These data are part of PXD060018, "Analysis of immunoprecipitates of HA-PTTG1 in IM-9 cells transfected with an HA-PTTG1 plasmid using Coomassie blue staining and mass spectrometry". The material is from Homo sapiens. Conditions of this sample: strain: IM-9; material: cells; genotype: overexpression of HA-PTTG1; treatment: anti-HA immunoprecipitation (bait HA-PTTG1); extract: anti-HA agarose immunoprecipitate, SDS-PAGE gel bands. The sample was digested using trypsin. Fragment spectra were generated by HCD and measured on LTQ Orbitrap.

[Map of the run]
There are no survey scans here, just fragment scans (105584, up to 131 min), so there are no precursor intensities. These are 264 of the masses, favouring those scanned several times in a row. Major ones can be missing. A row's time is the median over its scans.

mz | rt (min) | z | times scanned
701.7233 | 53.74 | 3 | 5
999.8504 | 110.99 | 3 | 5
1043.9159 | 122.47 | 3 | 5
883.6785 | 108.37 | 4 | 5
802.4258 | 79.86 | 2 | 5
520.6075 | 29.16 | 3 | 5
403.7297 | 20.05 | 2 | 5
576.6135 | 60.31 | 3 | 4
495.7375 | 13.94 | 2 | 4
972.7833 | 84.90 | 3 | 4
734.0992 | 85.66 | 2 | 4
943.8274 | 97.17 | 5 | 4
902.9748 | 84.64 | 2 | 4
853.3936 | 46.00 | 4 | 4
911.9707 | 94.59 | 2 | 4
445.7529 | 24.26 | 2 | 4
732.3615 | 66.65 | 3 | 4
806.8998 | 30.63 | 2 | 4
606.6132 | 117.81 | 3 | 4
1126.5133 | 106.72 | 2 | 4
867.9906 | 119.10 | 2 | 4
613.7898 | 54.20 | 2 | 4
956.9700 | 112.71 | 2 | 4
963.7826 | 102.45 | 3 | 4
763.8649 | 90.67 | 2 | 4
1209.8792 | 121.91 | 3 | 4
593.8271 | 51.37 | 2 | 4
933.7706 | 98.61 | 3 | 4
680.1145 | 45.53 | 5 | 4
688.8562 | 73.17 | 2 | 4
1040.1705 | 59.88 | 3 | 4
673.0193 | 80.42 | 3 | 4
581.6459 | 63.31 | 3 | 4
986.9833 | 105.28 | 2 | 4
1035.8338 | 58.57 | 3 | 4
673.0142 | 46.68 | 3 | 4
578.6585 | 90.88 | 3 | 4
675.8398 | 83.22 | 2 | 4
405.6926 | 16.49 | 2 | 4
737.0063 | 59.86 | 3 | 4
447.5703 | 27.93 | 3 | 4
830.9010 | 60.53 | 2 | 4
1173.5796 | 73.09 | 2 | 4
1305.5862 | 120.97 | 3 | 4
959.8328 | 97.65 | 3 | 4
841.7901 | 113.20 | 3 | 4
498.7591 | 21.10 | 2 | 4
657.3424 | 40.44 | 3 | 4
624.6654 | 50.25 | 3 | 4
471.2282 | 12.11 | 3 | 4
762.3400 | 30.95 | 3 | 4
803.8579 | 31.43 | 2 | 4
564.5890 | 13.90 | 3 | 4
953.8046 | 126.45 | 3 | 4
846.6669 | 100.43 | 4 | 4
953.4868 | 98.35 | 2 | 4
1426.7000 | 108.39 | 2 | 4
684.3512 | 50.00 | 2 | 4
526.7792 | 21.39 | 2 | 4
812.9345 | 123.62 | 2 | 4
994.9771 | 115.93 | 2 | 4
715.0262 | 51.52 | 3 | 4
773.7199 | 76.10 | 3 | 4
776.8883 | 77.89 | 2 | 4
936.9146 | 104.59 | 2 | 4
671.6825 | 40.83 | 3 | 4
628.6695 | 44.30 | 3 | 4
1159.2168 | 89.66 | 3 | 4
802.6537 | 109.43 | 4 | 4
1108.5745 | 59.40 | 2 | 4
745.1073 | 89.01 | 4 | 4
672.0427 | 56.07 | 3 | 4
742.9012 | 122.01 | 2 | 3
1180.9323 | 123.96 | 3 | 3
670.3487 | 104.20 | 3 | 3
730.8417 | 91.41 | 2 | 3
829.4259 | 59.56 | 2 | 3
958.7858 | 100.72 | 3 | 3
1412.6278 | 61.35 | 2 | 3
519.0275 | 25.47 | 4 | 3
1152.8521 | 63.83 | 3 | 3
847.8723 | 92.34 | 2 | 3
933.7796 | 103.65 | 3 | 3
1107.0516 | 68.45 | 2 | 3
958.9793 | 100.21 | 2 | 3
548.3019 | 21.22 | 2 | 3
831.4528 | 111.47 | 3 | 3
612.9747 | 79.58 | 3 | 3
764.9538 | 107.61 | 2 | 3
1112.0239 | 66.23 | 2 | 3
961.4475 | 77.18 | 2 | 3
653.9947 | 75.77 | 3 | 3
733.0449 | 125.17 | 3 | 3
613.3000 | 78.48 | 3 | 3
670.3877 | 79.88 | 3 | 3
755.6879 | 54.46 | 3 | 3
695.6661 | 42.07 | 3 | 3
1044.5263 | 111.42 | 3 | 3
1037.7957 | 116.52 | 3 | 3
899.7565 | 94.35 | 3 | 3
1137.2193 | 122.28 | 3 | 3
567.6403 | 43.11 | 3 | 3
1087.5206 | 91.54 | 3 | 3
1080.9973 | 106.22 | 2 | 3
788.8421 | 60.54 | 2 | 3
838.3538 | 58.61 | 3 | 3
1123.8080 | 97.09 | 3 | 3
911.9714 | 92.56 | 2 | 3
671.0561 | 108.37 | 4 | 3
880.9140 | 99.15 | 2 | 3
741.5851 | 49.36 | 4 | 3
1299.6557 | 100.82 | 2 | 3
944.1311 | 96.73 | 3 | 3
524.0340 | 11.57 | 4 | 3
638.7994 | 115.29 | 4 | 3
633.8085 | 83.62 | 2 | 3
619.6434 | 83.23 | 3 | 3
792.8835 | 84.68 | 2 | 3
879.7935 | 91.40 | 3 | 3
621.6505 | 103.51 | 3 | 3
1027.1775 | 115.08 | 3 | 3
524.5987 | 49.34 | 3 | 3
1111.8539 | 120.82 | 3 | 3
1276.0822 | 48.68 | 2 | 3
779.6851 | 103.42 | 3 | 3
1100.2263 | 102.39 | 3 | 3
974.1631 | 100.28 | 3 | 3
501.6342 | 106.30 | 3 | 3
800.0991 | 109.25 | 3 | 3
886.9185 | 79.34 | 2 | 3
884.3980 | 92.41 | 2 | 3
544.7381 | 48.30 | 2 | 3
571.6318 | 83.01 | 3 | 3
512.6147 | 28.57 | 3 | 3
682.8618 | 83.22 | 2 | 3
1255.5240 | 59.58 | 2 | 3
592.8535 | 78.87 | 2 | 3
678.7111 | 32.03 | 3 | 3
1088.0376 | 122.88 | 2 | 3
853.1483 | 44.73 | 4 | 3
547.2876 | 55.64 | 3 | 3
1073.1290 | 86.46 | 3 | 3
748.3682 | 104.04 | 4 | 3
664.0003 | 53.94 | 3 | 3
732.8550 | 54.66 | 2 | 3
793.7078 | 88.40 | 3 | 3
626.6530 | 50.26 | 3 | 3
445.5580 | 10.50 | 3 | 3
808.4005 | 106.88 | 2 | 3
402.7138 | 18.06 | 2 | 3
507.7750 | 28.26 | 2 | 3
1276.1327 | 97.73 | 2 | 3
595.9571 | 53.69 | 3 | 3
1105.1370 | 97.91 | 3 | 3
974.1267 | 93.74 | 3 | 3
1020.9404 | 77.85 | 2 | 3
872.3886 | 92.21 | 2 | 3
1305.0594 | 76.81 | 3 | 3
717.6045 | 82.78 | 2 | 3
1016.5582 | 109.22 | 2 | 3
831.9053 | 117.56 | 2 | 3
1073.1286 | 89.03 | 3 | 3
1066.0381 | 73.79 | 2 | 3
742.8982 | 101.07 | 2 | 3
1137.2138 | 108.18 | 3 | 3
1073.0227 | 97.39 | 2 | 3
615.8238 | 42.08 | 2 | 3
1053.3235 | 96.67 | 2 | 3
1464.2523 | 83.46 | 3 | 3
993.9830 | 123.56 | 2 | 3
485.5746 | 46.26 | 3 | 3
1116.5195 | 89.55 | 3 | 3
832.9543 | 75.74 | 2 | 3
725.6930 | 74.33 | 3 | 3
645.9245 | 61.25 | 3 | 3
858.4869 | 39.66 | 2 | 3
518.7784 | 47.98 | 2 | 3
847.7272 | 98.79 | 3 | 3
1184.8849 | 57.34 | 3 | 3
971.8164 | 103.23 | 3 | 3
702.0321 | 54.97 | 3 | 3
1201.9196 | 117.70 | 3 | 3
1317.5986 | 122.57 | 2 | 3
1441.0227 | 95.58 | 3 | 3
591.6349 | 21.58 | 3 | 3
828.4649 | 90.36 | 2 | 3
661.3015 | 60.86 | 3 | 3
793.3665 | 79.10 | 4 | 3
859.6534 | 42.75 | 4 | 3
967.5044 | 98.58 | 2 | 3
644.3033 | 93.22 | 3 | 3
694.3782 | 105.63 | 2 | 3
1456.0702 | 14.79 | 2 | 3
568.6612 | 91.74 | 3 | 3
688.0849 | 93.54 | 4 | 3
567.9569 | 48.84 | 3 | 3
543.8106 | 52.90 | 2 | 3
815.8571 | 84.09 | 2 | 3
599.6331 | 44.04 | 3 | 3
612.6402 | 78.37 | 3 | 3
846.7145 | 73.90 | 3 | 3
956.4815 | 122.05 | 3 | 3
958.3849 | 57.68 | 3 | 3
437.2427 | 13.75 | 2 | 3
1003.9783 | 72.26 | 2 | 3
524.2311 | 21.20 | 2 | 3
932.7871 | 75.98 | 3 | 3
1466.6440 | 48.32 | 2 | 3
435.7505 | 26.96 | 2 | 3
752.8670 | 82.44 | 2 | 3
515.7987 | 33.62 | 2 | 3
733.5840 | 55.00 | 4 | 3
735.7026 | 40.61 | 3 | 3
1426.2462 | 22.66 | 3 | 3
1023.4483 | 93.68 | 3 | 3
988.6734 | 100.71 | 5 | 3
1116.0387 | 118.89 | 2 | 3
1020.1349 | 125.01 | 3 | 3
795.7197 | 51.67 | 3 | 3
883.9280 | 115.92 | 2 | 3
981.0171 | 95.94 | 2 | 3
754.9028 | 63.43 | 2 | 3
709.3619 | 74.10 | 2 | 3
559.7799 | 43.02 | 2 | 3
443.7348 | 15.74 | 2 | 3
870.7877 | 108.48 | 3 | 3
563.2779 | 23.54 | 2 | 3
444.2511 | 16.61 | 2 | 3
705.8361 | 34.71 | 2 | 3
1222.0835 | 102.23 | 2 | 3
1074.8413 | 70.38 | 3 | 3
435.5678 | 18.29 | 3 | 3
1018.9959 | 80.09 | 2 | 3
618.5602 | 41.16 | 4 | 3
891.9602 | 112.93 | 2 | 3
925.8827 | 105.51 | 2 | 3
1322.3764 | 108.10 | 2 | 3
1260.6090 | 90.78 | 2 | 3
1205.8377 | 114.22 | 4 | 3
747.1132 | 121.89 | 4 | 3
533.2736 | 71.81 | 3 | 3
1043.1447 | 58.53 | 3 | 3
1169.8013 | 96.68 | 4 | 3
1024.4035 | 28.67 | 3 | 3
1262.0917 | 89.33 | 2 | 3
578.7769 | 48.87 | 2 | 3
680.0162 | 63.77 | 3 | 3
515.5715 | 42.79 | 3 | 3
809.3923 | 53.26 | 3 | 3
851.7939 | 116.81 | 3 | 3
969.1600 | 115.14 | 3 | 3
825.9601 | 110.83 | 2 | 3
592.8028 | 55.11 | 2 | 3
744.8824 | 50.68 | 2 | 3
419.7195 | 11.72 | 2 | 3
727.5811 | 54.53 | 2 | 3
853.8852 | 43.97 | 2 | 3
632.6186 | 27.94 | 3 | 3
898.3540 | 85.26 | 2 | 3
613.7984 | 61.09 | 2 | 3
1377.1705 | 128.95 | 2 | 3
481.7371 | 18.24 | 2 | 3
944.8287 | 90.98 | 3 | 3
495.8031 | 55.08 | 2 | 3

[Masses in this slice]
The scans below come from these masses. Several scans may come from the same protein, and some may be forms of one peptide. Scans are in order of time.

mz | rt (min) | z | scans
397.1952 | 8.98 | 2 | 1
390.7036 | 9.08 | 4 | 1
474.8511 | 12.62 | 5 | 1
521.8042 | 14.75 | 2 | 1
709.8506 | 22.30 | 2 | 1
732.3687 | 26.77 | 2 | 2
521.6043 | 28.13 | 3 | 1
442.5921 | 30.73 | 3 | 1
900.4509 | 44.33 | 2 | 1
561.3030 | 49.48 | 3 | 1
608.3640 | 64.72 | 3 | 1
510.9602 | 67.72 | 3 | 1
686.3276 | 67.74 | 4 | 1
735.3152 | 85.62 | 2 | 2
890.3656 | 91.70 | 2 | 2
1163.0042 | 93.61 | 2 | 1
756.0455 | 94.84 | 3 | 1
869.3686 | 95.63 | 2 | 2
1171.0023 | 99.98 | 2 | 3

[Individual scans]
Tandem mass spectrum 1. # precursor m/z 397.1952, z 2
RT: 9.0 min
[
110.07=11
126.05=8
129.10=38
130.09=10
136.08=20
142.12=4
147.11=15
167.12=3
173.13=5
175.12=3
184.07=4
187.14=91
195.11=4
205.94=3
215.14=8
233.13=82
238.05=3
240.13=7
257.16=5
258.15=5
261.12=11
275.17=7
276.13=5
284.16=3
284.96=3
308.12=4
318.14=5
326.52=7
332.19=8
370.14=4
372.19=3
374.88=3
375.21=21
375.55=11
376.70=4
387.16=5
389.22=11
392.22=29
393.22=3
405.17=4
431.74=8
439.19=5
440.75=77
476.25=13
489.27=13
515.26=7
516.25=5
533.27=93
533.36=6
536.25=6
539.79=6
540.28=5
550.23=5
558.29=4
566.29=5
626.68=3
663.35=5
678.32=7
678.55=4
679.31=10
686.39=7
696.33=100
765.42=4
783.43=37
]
Ions assigned:
mz,ion
147.11,y1 +K
275.17,y2 +Q
332.19,y3 +G
389.22,y4 +G
195.11,y4++
476.25,y5 +S
533.27,y6 +G
696.33,y7 +Y
261.12,b2 +PY
318.14,b3 +G
405.17,b4 +S
129.10,y1-H2O
130.09,y1-NH3
257.16,y2-H2O
258.15,y2-NH3
372.19,y4-NH3
515.26,y6-H2O
516.25,y6-NH3
678.32,y7-H2O
679.31,y7-NH3
387.16,b4-H2O
233.13,a2
308.12,int(YGS)
136.08,immonium Y
Proposed peptide: PYGSGGQK
Confidence: almost certain

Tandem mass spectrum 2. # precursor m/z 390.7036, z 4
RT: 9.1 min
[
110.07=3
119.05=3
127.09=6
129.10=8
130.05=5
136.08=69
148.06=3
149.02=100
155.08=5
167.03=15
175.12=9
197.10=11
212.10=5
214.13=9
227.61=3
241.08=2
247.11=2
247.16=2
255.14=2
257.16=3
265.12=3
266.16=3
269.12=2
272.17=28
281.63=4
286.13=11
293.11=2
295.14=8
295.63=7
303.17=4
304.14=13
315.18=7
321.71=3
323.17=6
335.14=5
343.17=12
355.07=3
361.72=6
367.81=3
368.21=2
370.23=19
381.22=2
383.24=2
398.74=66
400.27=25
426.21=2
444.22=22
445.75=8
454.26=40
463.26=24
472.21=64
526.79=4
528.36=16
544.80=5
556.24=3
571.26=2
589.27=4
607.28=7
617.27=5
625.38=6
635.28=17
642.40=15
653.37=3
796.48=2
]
Ions assigned:
mz,ion
175.12,y1 +R
272.17,y2 +P
400.27,y3 +K
528.36,y4 +K
642.40,y5 +N
321.71,y5++
370.23,y6++ +P
247.16,y6+++
796.48,y7 +G
398.74,y7++
266.16,y7+++
463.26,y8++ +E
544.80,y9++ +Y
214.13,b2 +GR
343.17,b3 +E
472.21,b4 +E
635.28,b5 +Y
255.14,y2-NH3
383.24,y3-NH3
625.38,y5-NH3
361.72,y6-NH3++
454.26,y8-H2O++
197.10,b2-NH3
227.61,b4-H2O++
617.27,b5-H2O
315.18,a3
444.22,a4
607.28,a5
127.09,int(GP-CO)
155.08,int(GP)
212.10,int(PN)
265.12,int(EY-CO)
269.12,int(GPN)
293.11,int(EY)
136.08,immonium Y
Proposed peptide: GREEYEGPNKKPR
Confidence: almost certain

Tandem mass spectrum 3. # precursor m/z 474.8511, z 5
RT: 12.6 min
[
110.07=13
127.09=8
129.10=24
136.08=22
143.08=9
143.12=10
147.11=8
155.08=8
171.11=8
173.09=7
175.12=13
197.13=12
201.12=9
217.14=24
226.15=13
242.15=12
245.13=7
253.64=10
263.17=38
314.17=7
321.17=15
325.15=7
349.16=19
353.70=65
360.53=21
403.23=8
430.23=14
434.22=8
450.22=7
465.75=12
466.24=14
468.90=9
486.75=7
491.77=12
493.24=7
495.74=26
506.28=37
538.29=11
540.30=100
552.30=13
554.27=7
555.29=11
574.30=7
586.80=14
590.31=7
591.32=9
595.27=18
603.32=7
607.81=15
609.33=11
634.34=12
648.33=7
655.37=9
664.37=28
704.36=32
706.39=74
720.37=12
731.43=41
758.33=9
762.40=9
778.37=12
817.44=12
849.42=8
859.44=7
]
Ions assigned:
mz,ion
175.12,y1 +R
506.28,y4 +PPH
253.64,y4++
731.43,y6 +PK
491.77,y9++ +GGH
540.30,y10++ +P
360.53,y10+++
634.34,y12++ +ST
495.74,b12++
245.13,y4-NH3++
704.36,b8-H2O
586.80,b14-H2O++
349.16,int(PGGH)
110.07,immonium H
Proposed peptide: MPGGPKPGGGPGLSTPGGHPKPPHR
Confidence: highly likely

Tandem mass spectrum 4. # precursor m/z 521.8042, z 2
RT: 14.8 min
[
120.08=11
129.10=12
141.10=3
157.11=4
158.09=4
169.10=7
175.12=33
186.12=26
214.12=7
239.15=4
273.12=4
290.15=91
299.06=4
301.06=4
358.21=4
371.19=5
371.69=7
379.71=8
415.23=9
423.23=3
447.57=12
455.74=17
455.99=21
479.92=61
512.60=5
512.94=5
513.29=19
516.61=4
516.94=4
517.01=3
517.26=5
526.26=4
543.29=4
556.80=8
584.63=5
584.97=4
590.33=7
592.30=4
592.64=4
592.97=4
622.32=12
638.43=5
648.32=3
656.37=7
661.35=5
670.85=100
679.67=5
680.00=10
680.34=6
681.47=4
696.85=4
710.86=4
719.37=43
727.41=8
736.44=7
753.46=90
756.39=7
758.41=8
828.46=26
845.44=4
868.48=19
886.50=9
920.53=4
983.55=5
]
Ions assigned:
mz,ion
175.12,y1 +R
290.15,y2 +D
886.50,y8
638.43,b6
753.46,b7 +D
868.48,b8 +D
157.11,y1-H2O
158.09,y1-NH3
273.12,y2-NH3
736.44,b7-NH3
513.29,precursor-NH3++
Proposed peptide: RAVVIVDDR
Confidence: highly likely

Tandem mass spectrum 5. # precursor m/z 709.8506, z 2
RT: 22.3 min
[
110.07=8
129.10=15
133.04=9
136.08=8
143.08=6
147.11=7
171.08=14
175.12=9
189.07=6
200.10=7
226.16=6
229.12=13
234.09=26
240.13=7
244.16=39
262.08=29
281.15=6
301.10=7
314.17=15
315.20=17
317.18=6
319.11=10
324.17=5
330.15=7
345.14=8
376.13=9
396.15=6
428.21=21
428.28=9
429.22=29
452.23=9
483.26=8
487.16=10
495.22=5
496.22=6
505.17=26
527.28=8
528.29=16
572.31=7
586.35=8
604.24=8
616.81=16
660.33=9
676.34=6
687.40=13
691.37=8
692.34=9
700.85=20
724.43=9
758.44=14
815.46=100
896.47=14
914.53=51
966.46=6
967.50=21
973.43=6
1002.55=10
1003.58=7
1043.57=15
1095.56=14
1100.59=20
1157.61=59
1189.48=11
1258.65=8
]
Ions assigned:
mz,ion
147.11,y1 +K
244.16,y2 +P
315.20,y3 +A
428.28,y4 +L
586.35,y6 +SA
687.40,y7 +T
758.44,y8 +A
815.46,y9 +G
914.53,y10 +V
1043.57,y11 +E
1100.59,y12 +G
1157.61,y13 +G
1258.65,y14 +T
262.08,b2 +C(+57.02)T
319.11,b3 +G
376.13,b4 +G
505.17,b5 +E
604.24,b6 +V
129.10,y1-H2O
226.16,y2-H2O
301.10,b3-H2O
487.16,b5-H2O
133.04,a1
234.09,a2
700.85,precursor-H2O++
229.12,int(EV)
345.14,int(TGGE)
Proposed peptide: C(+57.02)TGGEVGATSALAPK
Confidence: almost certain

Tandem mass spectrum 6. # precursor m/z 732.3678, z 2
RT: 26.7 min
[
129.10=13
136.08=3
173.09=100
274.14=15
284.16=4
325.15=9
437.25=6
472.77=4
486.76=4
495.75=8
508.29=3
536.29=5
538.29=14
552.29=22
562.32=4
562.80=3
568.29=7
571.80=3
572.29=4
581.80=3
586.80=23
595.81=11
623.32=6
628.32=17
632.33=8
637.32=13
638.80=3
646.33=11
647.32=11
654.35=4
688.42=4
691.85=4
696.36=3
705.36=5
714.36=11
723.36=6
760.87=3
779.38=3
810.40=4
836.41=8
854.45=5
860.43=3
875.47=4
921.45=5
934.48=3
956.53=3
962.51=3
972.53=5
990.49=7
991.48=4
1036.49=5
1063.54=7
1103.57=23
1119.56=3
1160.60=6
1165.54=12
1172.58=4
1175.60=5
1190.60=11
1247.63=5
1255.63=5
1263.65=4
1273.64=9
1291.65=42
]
Ions assigned:
mz,ion
173.09,y2 +PG
274.14,y3 +T
568.29,b6
779.38,b9 +PGG
836.41,b10 +G
990.49,b12 +PG
495.75,b12++
1103.57,b13 +L
552.29,b13++
1190.60,b14 +S
595.81,b14++
1291.65,b15 +T
646.33,b15++
1160.60,y14-H2O
1172.58,b14-H2O
586.80,b14-H2O++
1273.64,b15-H2O
637.32,b15-H2O++
1263.65,a15
723.36,precursor-H2O++
437.25,int(PGGPK)
Proposed peptide: MPGGPKPGGGPGLSTPG
Confidence: highly likely

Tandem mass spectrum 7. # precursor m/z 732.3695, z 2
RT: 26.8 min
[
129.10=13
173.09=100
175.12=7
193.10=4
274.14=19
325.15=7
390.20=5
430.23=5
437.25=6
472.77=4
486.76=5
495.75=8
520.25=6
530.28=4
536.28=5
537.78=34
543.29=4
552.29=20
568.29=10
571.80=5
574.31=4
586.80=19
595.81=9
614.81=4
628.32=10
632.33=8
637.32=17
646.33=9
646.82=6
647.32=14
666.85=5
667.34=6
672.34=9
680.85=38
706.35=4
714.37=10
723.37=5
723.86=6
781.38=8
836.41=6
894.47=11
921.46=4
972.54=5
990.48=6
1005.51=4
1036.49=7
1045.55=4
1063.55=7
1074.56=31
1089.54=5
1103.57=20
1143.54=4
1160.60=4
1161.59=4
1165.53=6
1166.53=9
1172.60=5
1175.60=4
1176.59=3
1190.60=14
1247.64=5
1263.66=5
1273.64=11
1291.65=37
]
The same precursor as scan 6 and at about the same time. The peaks in common include that scan's b13, b13++, b14, b14++, b15, b15++, y2 and y3.
Ions assigned:
mz,ion
173.09,y2 +PG
274.14,y3 +T
666.85,y16++
568.29,b6
390.20,b9++ +PGG
836.41,b10 +G
990.48,b12 +PG
495.75,b12++
1103.57,b13 +L
552.29,b13++
1190.60,b14 +S
595.81,b14++
1291.65,b15 +T
646.33,b15++
667.34,y8-H2O
781.38,y10-H2O
1161.59,y14-NH3
543.29,b13-H2O++
1172.60,b14-H2O
586.80,b14-H2O++
1273.64,b15-H2O
637.32,b15-H2O++
1263.66,a15
723.37,precursor-H2O++
723.86,precursor-NH3++
437.25,int(PGGPK)
Proposed peptide: MPGGPKPGGGPGLSTPG
Confidence: almost certain

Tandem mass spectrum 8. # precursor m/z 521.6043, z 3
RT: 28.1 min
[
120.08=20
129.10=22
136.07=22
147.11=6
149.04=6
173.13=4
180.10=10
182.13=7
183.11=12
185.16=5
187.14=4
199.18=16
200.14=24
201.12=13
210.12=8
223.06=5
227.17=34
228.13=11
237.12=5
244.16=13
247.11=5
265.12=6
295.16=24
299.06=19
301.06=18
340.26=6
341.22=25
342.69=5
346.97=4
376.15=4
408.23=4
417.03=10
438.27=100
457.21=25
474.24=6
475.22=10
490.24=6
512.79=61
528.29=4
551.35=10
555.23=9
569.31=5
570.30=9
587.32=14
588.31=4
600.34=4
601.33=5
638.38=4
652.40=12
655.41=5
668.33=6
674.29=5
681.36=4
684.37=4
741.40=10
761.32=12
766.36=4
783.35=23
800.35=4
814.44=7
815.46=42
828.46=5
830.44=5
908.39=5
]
Ions assigned:
mz,ion
147.11,y1 +K
674.29,y5
761.32,y6 +S
908.39,y7 +F
668.33,y11++
655.41,b6
129.10,y1-H2O
638.38,b6-NH3
120.08,immonium F
Proposed peptide: KVLSLNFSEC(+57.02)HTK
Confidence: more likely than not

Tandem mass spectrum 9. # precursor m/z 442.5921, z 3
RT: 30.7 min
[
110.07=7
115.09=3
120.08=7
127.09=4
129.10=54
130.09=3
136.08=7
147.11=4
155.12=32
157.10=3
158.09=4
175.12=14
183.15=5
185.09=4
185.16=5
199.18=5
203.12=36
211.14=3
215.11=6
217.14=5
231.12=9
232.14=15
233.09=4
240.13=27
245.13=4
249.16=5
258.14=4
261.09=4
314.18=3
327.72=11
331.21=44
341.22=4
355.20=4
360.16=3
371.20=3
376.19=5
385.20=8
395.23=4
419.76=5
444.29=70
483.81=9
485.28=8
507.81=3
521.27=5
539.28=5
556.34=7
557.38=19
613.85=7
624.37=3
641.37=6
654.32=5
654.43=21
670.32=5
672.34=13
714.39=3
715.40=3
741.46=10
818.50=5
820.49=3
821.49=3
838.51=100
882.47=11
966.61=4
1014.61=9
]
Ions assigned:
mz,ion
175.12,y1 +R
232.14,y2 +G
331.21,y3 +V
444.29,y4 +L
557.38,y5 +L
654.43,y6 +P
327.72,y6++
741.46,y7 +S
838.51,y8 +P
419.76,y8++
966.61,y9 +K
483.81,y9++
613.85,y11++ +ME
231.12,b2 +VM
360.16,b3 +E
672.34,b6 +KPS
385.20,b7++ +P
882.47,b8 +L
158.09,y1-NH3
215.11,y2-NH3
314.18,y3-NH3
821.49,y8-NH3
654.32,b6-H2O
376.19,b7-H2O++
203.12,a2
129.10,int(VG-CO)
157.10,int(VG)
183.15,int(PL-CO)
185.09,int(PS)
211.14,int(PL)
233.09,int(ME-CO)
240.13,int(EK-H2O)
258.14,int(EK)
261.09,int(ME)
355.20,int(EKP)
395.23,int(PSPL)
Proposed peptide: VMEKPSPLLVGR
Confidence: almost certain

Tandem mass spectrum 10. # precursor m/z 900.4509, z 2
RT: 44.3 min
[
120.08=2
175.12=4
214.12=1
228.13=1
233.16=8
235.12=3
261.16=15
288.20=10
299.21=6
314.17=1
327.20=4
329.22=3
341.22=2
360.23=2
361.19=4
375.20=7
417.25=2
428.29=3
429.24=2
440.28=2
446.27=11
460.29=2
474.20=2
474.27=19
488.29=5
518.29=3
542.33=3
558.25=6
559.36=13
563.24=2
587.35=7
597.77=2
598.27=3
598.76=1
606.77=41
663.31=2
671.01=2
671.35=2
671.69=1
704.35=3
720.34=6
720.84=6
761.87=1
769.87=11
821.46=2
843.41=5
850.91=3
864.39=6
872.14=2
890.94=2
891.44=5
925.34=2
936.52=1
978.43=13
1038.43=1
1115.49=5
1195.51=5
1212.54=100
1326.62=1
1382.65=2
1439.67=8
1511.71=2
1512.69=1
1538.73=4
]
Ions assigned: nothing assigned
Proposed peptide: no confident match

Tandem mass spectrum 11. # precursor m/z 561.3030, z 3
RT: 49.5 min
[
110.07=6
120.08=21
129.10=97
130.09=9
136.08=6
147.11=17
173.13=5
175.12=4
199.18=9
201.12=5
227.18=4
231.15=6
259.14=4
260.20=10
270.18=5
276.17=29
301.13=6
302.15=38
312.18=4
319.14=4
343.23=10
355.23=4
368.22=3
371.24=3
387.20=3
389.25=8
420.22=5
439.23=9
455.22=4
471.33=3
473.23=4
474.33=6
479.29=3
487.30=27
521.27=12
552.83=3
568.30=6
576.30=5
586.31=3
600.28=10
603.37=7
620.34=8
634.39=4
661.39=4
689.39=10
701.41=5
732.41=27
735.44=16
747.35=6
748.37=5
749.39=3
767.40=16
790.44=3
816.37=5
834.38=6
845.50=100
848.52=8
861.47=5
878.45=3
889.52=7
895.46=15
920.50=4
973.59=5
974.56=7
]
Ions assigned:
mz,ion
147.11,y1 +K
343.23,y3 +PV
471.33,y4 +K
634.39,y5 +Y
735.44,y6 +T
368.22,y6++
848.52,y7 +I
301.13,b2 +HY
600.28,b5 +LGE
747.35,b6 +F
834.38,b7 +S
129.10,y1-H2O
130.09,y1-NH3
816.37,b7-H2O
110.07,immonium H
120.08,immonium F
136.08,immonium Y
Proposed peptide: HYLGEFSITYKPVK
Confidence: almost certain

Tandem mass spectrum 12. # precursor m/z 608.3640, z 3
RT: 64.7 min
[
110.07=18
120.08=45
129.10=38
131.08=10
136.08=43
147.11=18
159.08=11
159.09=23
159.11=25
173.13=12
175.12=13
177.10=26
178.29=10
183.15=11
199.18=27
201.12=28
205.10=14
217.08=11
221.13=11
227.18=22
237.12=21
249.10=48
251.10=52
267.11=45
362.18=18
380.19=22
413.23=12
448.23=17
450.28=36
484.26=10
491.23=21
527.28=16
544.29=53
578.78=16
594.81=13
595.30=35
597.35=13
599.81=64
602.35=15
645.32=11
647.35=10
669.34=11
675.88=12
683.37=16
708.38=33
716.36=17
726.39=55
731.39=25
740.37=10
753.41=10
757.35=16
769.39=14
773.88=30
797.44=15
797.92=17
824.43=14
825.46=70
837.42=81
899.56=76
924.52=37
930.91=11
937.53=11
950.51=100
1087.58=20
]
Ions assigned:
mz,ion
147.11,y1 +K
899.56,y9
450.28,y9++
484.26,b4
597.35,b5 +I
726.39,b6 +E
825.46,b7 +V
413.23,b7++
924.52,b8 +V
129.10,y1-H2O
708.38,b6-H2O
527.28,int(PSASAL)
Proposed peptide: RQAQIEVVPSASALIIK
Confidence: highly likely

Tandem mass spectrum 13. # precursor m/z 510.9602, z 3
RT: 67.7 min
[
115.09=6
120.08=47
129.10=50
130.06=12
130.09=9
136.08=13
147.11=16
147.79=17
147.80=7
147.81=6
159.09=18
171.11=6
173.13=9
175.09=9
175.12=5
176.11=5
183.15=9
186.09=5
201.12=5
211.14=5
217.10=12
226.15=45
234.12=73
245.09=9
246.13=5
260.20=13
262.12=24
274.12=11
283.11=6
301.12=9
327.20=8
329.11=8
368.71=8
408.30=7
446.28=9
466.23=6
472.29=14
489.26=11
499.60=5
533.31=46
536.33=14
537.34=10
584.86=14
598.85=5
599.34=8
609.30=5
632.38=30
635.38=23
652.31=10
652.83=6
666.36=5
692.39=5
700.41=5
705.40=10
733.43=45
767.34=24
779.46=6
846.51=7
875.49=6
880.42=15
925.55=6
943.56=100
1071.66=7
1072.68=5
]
Ions assigned:
mz,ion
147.11,y1 +K
260.20,y2 +L
446.28,y3 +W
533.31,y4 +S
632.38,y5 +V
733.43,y6 +T
846.51,y7 +I
943.56,y8 +P
472.29,y8++
1071.66,y9 +K
536.33,y9++
584.86,y10++ +P
635.38,y11++ +T
262.12,b2 +NF
129.10,y1-H2O
130.09,y1-NH3
925.55,y8-H2O
700.41,y12-NH3++
245.09,b2-NH3
234.12,a2
173.13,int(TV-CO)
183.15,int(PI-CO)
201.12,int(TV)
211.14,int(PI)
226.15,int(PK)
246.13,int(SW-CO)
274.12,int(SW)
327.20,int(TPK)
537.34,int(PKPIT)
120.08,immonium F
159.09,immonium W
Proposed peptide: NFTPKPITVSWLK
Confidence: almost certain

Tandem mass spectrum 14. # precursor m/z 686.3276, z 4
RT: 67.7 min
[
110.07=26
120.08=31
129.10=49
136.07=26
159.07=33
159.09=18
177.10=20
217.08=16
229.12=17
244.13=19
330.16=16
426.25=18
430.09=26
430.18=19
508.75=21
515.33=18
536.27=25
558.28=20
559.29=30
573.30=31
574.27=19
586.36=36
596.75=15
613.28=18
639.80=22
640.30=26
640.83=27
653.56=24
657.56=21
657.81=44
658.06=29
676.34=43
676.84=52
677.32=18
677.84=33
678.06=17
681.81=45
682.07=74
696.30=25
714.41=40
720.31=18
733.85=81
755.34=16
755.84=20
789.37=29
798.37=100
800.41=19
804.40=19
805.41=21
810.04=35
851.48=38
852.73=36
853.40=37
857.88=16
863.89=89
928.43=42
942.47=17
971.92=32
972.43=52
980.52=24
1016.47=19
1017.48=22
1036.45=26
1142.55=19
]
Ions assigned:
mz,ion
515.33,y4
586.36,y5 +A
714.41,y6 +Q
851.48,y7 +H
426.25,y7++
980.52,y8 +E
559.29,y9++ +H
640.83,y10++ +Y
676.34,y11++ +A
733.85,y12++ +D
798.37,y13++ +E
863.89,y14++ +M
928.43,y15++ +E
971.92,y16++ +S
1036.45,y17++ +E
810.04,y20+++ +DKL
852.73,y21+++ +K
657.56,y22++++ +A
430.18,b4
558.28,b5 +K
800.41,b7 +LE
1016.47,b9 +SE
508.75,b9++
574.27,b10++ +M
696.30,b12++ +ED
789.37,y13-H2O++
159.07,a2
681.81,precursor-H2O++++
682.07,precursor-NH3++++
217.08,int(ES)
244.13,int(KD)
330.16,int(LES)
110.07,immonium H
136.07,immonium Y
657.81,y22++++ 13C
658.06,y22++++ 13C2
676.84,y11++ 13C
972.43,y16++ 13C
1017.48,b9 13C
Proposed peptide: DAKDKLESEMEDAYHEHQANLLR
Confidence: almost certain

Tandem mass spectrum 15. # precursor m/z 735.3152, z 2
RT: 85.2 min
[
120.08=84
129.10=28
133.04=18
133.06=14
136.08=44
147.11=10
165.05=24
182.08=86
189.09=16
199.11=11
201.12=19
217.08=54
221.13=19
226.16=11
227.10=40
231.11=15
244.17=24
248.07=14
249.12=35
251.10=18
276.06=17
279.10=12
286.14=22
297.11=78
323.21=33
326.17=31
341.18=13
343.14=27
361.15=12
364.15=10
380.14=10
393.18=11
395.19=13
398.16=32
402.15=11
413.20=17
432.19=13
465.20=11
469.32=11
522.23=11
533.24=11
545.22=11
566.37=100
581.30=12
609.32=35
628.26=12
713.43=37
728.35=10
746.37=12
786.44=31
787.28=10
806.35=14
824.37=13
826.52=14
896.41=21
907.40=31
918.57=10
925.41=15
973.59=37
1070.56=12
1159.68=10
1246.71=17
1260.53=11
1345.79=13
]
Ions assigned:
mz,ion
182.08,y1 +Y
297.11,y2 +D
398.16,y3 +T
545.22,y4 +F
201.12,b2 +LS
361.15,b3 +C(+57.02)
432.19,b4 +A
533.24,b5 +T
824.37,b8 +SGF
925.41,b9 +T
279.10,y2-H2O
380.14,y3-H2O
628.26,y5-H2O
343.14,b3-H2O
806.35,b8-H2O
907.40,b9-H2O
364.15,int(FTD)
393.18,int(TSGF)
465.20,int(TFTD)
120.08,immonium F
133.04,immonium C(cam)
136.08,immonium Y
Proposed peptide: LSC(+57.02)ATSGFTFTDY
Confidence: almost certain

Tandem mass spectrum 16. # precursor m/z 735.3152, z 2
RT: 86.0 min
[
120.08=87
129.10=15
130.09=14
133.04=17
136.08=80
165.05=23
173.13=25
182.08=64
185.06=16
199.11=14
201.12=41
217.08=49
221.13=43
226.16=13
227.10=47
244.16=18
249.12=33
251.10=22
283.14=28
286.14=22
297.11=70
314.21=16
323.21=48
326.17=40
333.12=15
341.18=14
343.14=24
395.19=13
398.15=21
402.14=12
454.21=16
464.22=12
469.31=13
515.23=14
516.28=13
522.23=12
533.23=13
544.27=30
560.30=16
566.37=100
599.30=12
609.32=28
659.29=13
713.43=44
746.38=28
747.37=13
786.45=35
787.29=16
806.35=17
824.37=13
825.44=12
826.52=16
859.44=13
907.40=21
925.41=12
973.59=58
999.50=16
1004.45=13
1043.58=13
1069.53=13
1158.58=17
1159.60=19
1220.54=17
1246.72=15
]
Same precursor as scan 15. Recurring here: scan 15's b2, b5, b8, b9, y1, y2 and y3.
Ions assigned:
mz,ion
182.08,y1 +Y
297.11,y2 +D
398.15,y3 +T
201.12,b2 +LS
533.23,b5 +C(+57.02)AT
824.37,b8 +SGF
925.41,b9 +T
343.14,b3-H2O
515.23,b5-H2O
659.29,b7-H2O
806.35,b8-H2O
907.40,b9-H2O
173.13,a2
333.12,int(C(+57.02)AT)
120.08,immonium F
133.04,immonium C(cam)
136.08,immonium Y
Proposed peptide: LSC(+57.02)ATSGFTFTDY
Confidence: almost certain

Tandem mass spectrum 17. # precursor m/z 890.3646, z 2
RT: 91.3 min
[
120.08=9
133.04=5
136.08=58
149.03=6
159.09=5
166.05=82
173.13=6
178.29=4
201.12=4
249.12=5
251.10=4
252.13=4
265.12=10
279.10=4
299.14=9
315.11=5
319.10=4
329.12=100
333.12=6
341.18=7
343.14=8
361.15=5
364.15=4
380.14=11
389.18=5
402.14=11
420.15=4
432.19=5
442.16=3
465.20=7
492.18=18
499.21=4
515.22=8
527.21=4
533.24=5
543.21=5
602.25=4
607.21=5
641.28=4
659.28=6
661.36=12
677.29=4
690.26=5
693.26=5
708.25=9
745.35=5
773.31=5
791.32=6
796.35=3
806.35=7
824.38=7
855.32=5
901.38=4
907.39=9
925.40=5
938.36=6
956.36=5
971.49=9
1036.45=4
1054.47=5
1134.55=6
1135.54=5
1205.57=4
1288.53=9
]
Compared with scan 15, this peptide measures about 310.10 Da heavier. The peaks in common include scan 15's b2, b3, b4, b5 and b9. Shifted by that mass: that scan's y1 to 492.18 (y3 here), y2 to 607.21 (y4 here), y3 to 708.25 (y5 here), y4 to 855.32 (y6 here).
Ions assigned:
mz,ion
166.05,y1 +M(+15.99)
329.12,y2 +Y
492.18,y3 +Y
607.21,y4 +D
708.25,y5 +T
855.32,y6 +F
956.36,y7 +T
201.12,b2 +LS
361.15,b3 +C(+57.02)
432.19,b4 +A
533.24,b5 +T
677.29,b7 +SG
925.40,b9 +FT
1288.53,b12 +FTD
265.12,y2-CH4SO
543.21,y4-CH4SO
938.36,y7-H2O
343.14,b3-H2O
515.22,b5-H2O
602.25,b6-H2O
659.28,b7-H2O
806.35,b8-H2O
907.39,b9-H2O
1054.47,b10-H2O
173.13,a2
249.12,int(FT)
251.10,int(DY-CO)
279.10,int(DY)
315.11,int(C(+57.02)AT-H2O)
319.10,int(SC(+57.02)A)
333.12,int(C(+57.02)AT)
364.15,int(FTD)
380.14,int(TDY)
420.15,int(SC(+57.02)AT)
442.16,int(DYY)
465.20,int(TFTD)
527.21,int(FTDY)
120.08,immonium F
133.04,immonium C(cam)
136.08,immonium Y
Proposed peptide: LSC(+57.02)ATSGFTFTDYYM(+15.99)
Confidence: almost certain

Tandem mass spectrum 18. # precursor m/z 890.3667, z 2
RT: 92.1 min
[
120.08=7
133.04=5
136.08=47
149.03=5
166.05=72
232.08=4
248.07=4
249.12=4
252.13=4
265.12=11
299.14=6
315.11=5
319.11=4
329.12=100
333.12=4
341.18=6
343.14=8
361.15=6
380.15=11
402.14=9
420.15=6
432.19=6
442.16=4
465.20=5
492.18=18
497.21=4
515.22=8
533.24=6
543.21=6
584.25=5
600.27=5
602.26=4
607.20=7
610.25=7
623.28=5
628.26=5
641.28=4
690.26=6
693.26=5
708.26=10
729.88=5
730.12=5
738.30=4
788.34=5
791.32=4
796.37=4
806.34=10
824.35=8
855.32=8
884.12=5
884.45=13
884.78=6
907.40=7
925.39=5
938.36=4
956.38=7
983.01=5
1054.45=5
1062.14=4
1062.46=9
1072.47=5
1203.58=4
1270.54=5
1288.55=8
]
Same precursor as scan 17. The peaks in common include that scan's b12, y1, y2, y3, y4, y5, y6 and y7.
Ions assigned:
mz,ion
166.05,y1 +M(+15.99)
329.12,y2 +Y
492.18,y3 +Y
607.20,y4 +D
708.26,y5 +T
855.32,y6 +F
956.38,y7 +T
361.15,b3 +LSC(+57.02)
432.19,b4 +A
533.24,b5 +T
824.35,b8 +SGF
1072.47,b10 +TF
1288.55,b12 +TD
265.12,y2-CH4SO
543.21,y4-CH4SO
791.32,y6-CH4SO
938.36,y7-H2O
343.14,b3-H2O
515.22,b5-H2O
602.26,b6-H2O
806.34,b8-H2O
907.40,b9-H2O
1054.45,b10-H2O
1270.54,b12-H2O
232.08,int(C(+57.02)A)
248.07,int(SC(+57.02))
249.12,int(FT)
315.11,int(C(+57.02)AT-H2O)
319.11,int(SC(+57.02)A)
333.12,int(C(+57.02)AT)
380.15,int(TDY)
420.15,int(SC(+57.02)AT)
442.16,int(DYY)
465.20,int(TFTD)
120.08,immonium F
133.04,immonium C(cam)
136.08,immonium Y
Proposed peptide: LSC(+57.02)ATSGFTFTDYYM(+15.99)
Confidence: almost certain

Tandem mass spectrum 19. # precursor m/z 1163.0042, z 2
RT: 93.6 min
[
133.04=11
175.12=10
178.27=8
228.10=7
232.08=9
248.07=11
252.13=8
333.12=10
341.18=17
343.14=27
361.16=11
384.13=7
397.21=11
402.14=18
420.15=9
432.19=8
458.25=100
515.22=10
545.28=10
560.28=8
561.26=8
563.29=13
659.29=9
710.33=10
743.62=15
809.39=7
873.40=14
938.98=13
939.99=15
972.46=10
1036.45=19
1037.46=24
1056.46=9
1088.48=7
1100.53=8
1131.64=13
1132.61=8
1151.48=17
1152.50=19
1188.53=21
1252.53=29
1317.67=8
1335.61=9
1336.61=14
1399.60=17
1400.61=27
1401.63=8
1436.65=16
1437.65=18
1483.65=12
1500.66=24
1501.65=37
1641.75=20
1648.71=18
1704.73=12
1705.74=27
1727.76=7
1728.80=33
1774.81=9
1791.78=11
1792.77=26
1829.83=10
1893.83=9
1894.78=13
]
Ions assigned:
mz,ion
175.12,y1 +R
1400.61,y10
1501.65,y11 +T
1648.71,y12 +F
1705.74,y13 +G
1792.77,y14 +S
1893.83,y15 +T
361.16,b3 +LSC(+57.02)
432.19,b4 +A
1483.65,y11-H2O
343.14,b3-H2O
515.22,b5-H2O
333.12,int(C(+57.02)AT)
420.15,int(SC(+57.02)AT)
133.04,immonium C(cam)
Proposed peptide: LSC(+57.02)ATSGFTFSD(-18.01)YWMEWVR
Confidence: less likely
Alternative assignments: LSC(+57.02)ATSGFTFSDYWME(-18.01)WVR [less likely]; LSC(+57.02)ATSGFTFS(-18.01)DYWMEWVR [less likely]
Same sequence; the site is what is uncertain.

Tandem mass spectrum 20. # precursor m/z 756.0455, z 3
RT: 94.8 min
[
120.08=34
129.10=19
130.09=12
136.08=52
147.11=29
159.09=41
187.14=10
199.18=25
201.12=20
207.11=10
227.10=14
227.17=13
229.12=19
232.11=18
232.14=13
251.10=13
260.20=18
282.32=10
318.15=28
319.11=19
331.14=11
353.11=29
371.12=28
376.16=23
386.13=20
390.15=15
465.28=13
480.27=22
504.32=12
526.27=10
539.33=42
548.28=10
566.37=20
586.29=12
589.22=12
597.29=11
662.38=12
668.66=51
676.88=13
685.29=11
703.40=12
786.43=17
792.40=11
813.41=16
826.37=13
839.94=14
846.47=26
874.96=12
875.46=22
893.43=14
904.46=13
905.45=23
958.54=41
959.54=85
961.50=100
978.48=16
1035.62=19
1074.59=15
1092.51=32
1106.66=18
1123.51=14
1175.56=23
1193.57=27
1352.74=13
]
Ions assigned:
mz,ion
147.11,y1 +K
260.20,y2 +L
1035.62,y10
1106.66,y11 +A
1352.74,y13 +N(+0.98)M
676.88,y13++
839.94,y15++ +YY
875.46,y16++ +A
129.10,y1-H2O
130.09,y1-NH3
386.13,b4-H2O
136.08,immonium Y
Proposed peptide: DSNSLAYYN(+0.98)MANGAVIHLALK
Confidence: more likely than not

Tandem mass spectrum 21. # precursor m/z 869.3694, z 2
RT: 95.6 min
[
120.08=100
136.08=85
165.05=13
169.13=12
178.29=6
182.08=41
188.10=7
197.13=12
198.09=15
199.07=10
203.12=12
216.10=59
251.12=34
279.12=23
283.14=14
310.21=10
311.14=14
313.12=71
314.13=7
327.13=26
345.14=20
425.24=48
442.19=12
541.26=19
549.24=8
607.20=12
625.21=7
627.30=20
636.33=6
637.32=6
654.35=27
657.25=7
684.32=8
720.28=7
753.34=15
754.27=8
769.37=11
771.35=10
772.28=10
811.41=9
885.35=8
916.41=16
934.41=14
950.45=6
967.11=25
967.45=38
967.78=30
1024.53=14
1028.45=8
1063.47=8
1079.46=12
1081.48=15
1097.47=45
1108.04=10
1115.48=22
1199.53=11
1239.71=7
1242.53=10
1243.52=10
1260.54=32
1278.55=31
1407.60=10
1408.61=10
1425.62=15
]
Ions assigned:
mz,ion
182.08,y1 +Y
313.12,y2 +M
216.10,b2 +NT
345.14,b3 +E
442.19,b4 +P
541.26,b5 +V
654.35,b6 +L
769.37,b7 +D
1028.45,b10 +SDG
1115.48,b11 +S
1278.55,b12 +Y
1425.62,b13 +F
198.09,b2-H2O
199.07,b2-NH3
327.13,b3-H2O
636.33,b6-H2O
637.32,b6-NH3
1097.47,b11-H2O
1260.54,b12-H2O
1407.60,b13-H2O
188.10,a2
169.13,int(PV-CO)
197.13,int(PV)
251.12,int(FM-CO)
279.12,int(FM)
283.14,int(YF-CO)
310.21,int(PVL)
311.14,int(YF)
425.24,int(PVLD)
627.30,int(PVLDSD)
120.08,immonium F
136.08,immonium Y
1408.61,b13-H2O 13C
Proposed peptide: NTEPVLDSDGSYFMY
Confidence: almost certain

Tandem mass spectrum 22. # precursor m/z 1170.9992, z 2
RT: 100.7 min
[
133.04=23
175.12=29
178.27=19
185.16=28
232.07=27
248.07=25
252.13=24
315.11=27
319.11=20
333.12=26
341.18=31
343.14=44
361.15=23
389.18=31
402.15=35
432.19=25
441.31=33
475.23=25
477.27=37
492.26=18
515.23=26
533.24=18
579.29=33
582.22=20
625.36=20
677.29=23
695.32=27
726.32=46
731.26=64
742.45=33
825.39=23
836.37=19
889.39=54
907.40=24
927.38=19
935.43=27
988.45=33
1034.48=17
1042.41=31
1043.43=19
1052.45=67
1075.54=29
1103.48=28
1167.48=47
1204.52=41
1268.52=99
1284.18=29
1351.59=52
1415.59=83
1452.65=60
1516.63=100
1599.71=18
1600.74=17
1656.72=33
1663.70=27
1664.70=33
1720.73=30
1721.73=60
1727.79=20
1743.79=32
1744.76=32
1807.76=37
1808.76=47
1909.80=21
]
Ions assigned:
mz,ion
175.12,y1 +R
1664.70,y12
1721.73,y13 +G
1808.76,y14 +S
1909.80,y15 +T
361.15,b3 +LSC(+57.02)
432.19,b4 +A
533.24,b5 +T
677.29,b7 +SG
907.40,b9 +FT(-18.01)
1744.76,y14-CH4SO
343.14,b3-H2O
515.23,b5-H2O
889.39,b9-H2O
133.04,immonium C(cam)
Proposed peptide: LSC(+57.02)ATSGFT(-18.01)FSDYWM(+15.99)EWVR
Confidence: less likely
Alternative assignments: LSC(+57.02)ATSGFTFSD(-18.01)YWM(+15.99)EWVR [less likely]
Same sequence; the site is what is uncertain.

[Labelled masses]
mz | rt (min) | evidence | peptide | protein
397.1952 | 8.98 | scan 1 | PYGSGGQK | SFPQ
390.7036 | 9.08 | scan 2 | GREEYEGPNKKPR | SFPQ
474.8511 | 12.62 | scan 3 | MPGGPKPGGGPGLSTPGGHPKPPHR | SFPQ
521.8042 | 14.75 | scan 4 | RAVVIVDDR | SFPQ (or a close relative)
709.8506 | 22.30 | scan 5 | C(+57.02)TGGEVGATSALAPK | RPL12
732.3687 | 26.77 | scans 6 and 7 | MPGGPKPGGGPGLSTPG | SFPQ
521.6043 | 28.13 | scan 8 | KVLSLNFSEC(+57.02)HTK (uncertain) | G3BP2, if the peptide is right
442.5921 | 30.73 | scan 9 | VMEKPSPLLVGR | G3BP2 (or a close relative)
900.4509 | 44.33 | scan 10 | unassigned | -
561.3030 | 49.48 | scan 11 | HYLGEFSITYKPVK | RPS15
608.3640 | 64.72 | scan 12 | RQAQIEVVPSASALIIK | RPL12
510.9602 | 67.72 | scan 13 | NFTPKPITVSWLK | -
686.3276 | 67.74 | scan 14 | DAKDKLESEMEDAYHEHQANLLR | SFPQ
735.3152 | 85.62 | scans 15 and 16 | LSC(+57.02)ATSGFTFTDY | -
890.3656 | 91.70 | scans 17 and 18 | LSC(+57.02)ATSGFTFTDYYM(+15.99) | -
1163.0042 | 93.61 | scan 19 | LSC(+57.02)ATSGFTFSD(-18.01)YWMEWVR (only a guess) | -
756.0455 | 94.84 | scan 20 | DSNSLAYYN(+0.98)MANGAVIHLALK (uncertain) | SF3A1, if the peptide is right
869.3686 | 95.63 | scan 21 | NTEPVLDSDGSYFMY | -
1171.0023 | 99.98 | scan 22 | LSC(+57.02)ATSGFT(-18.01)FSDYWM(+15.99)EWVR (only a guess) | -

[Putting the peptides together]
- Scans 1, 2, 3, 4, 6, 7 and 14: 6 peptides of Splicing factor, proline- and glutamine-rich (SFPQ, P23246). These scans cover residues 212-236, 399-407, 514-536, 623-630 and 694-706 of its 707 residues. 1 of the peptides could also come from a close relative.
- Scans 5 and 12: 2 peptides of Large ribosomal subunit protein uL11 (RPL12, P30050). These scans cover residues 17-31 and 67-83 of its 165 residues.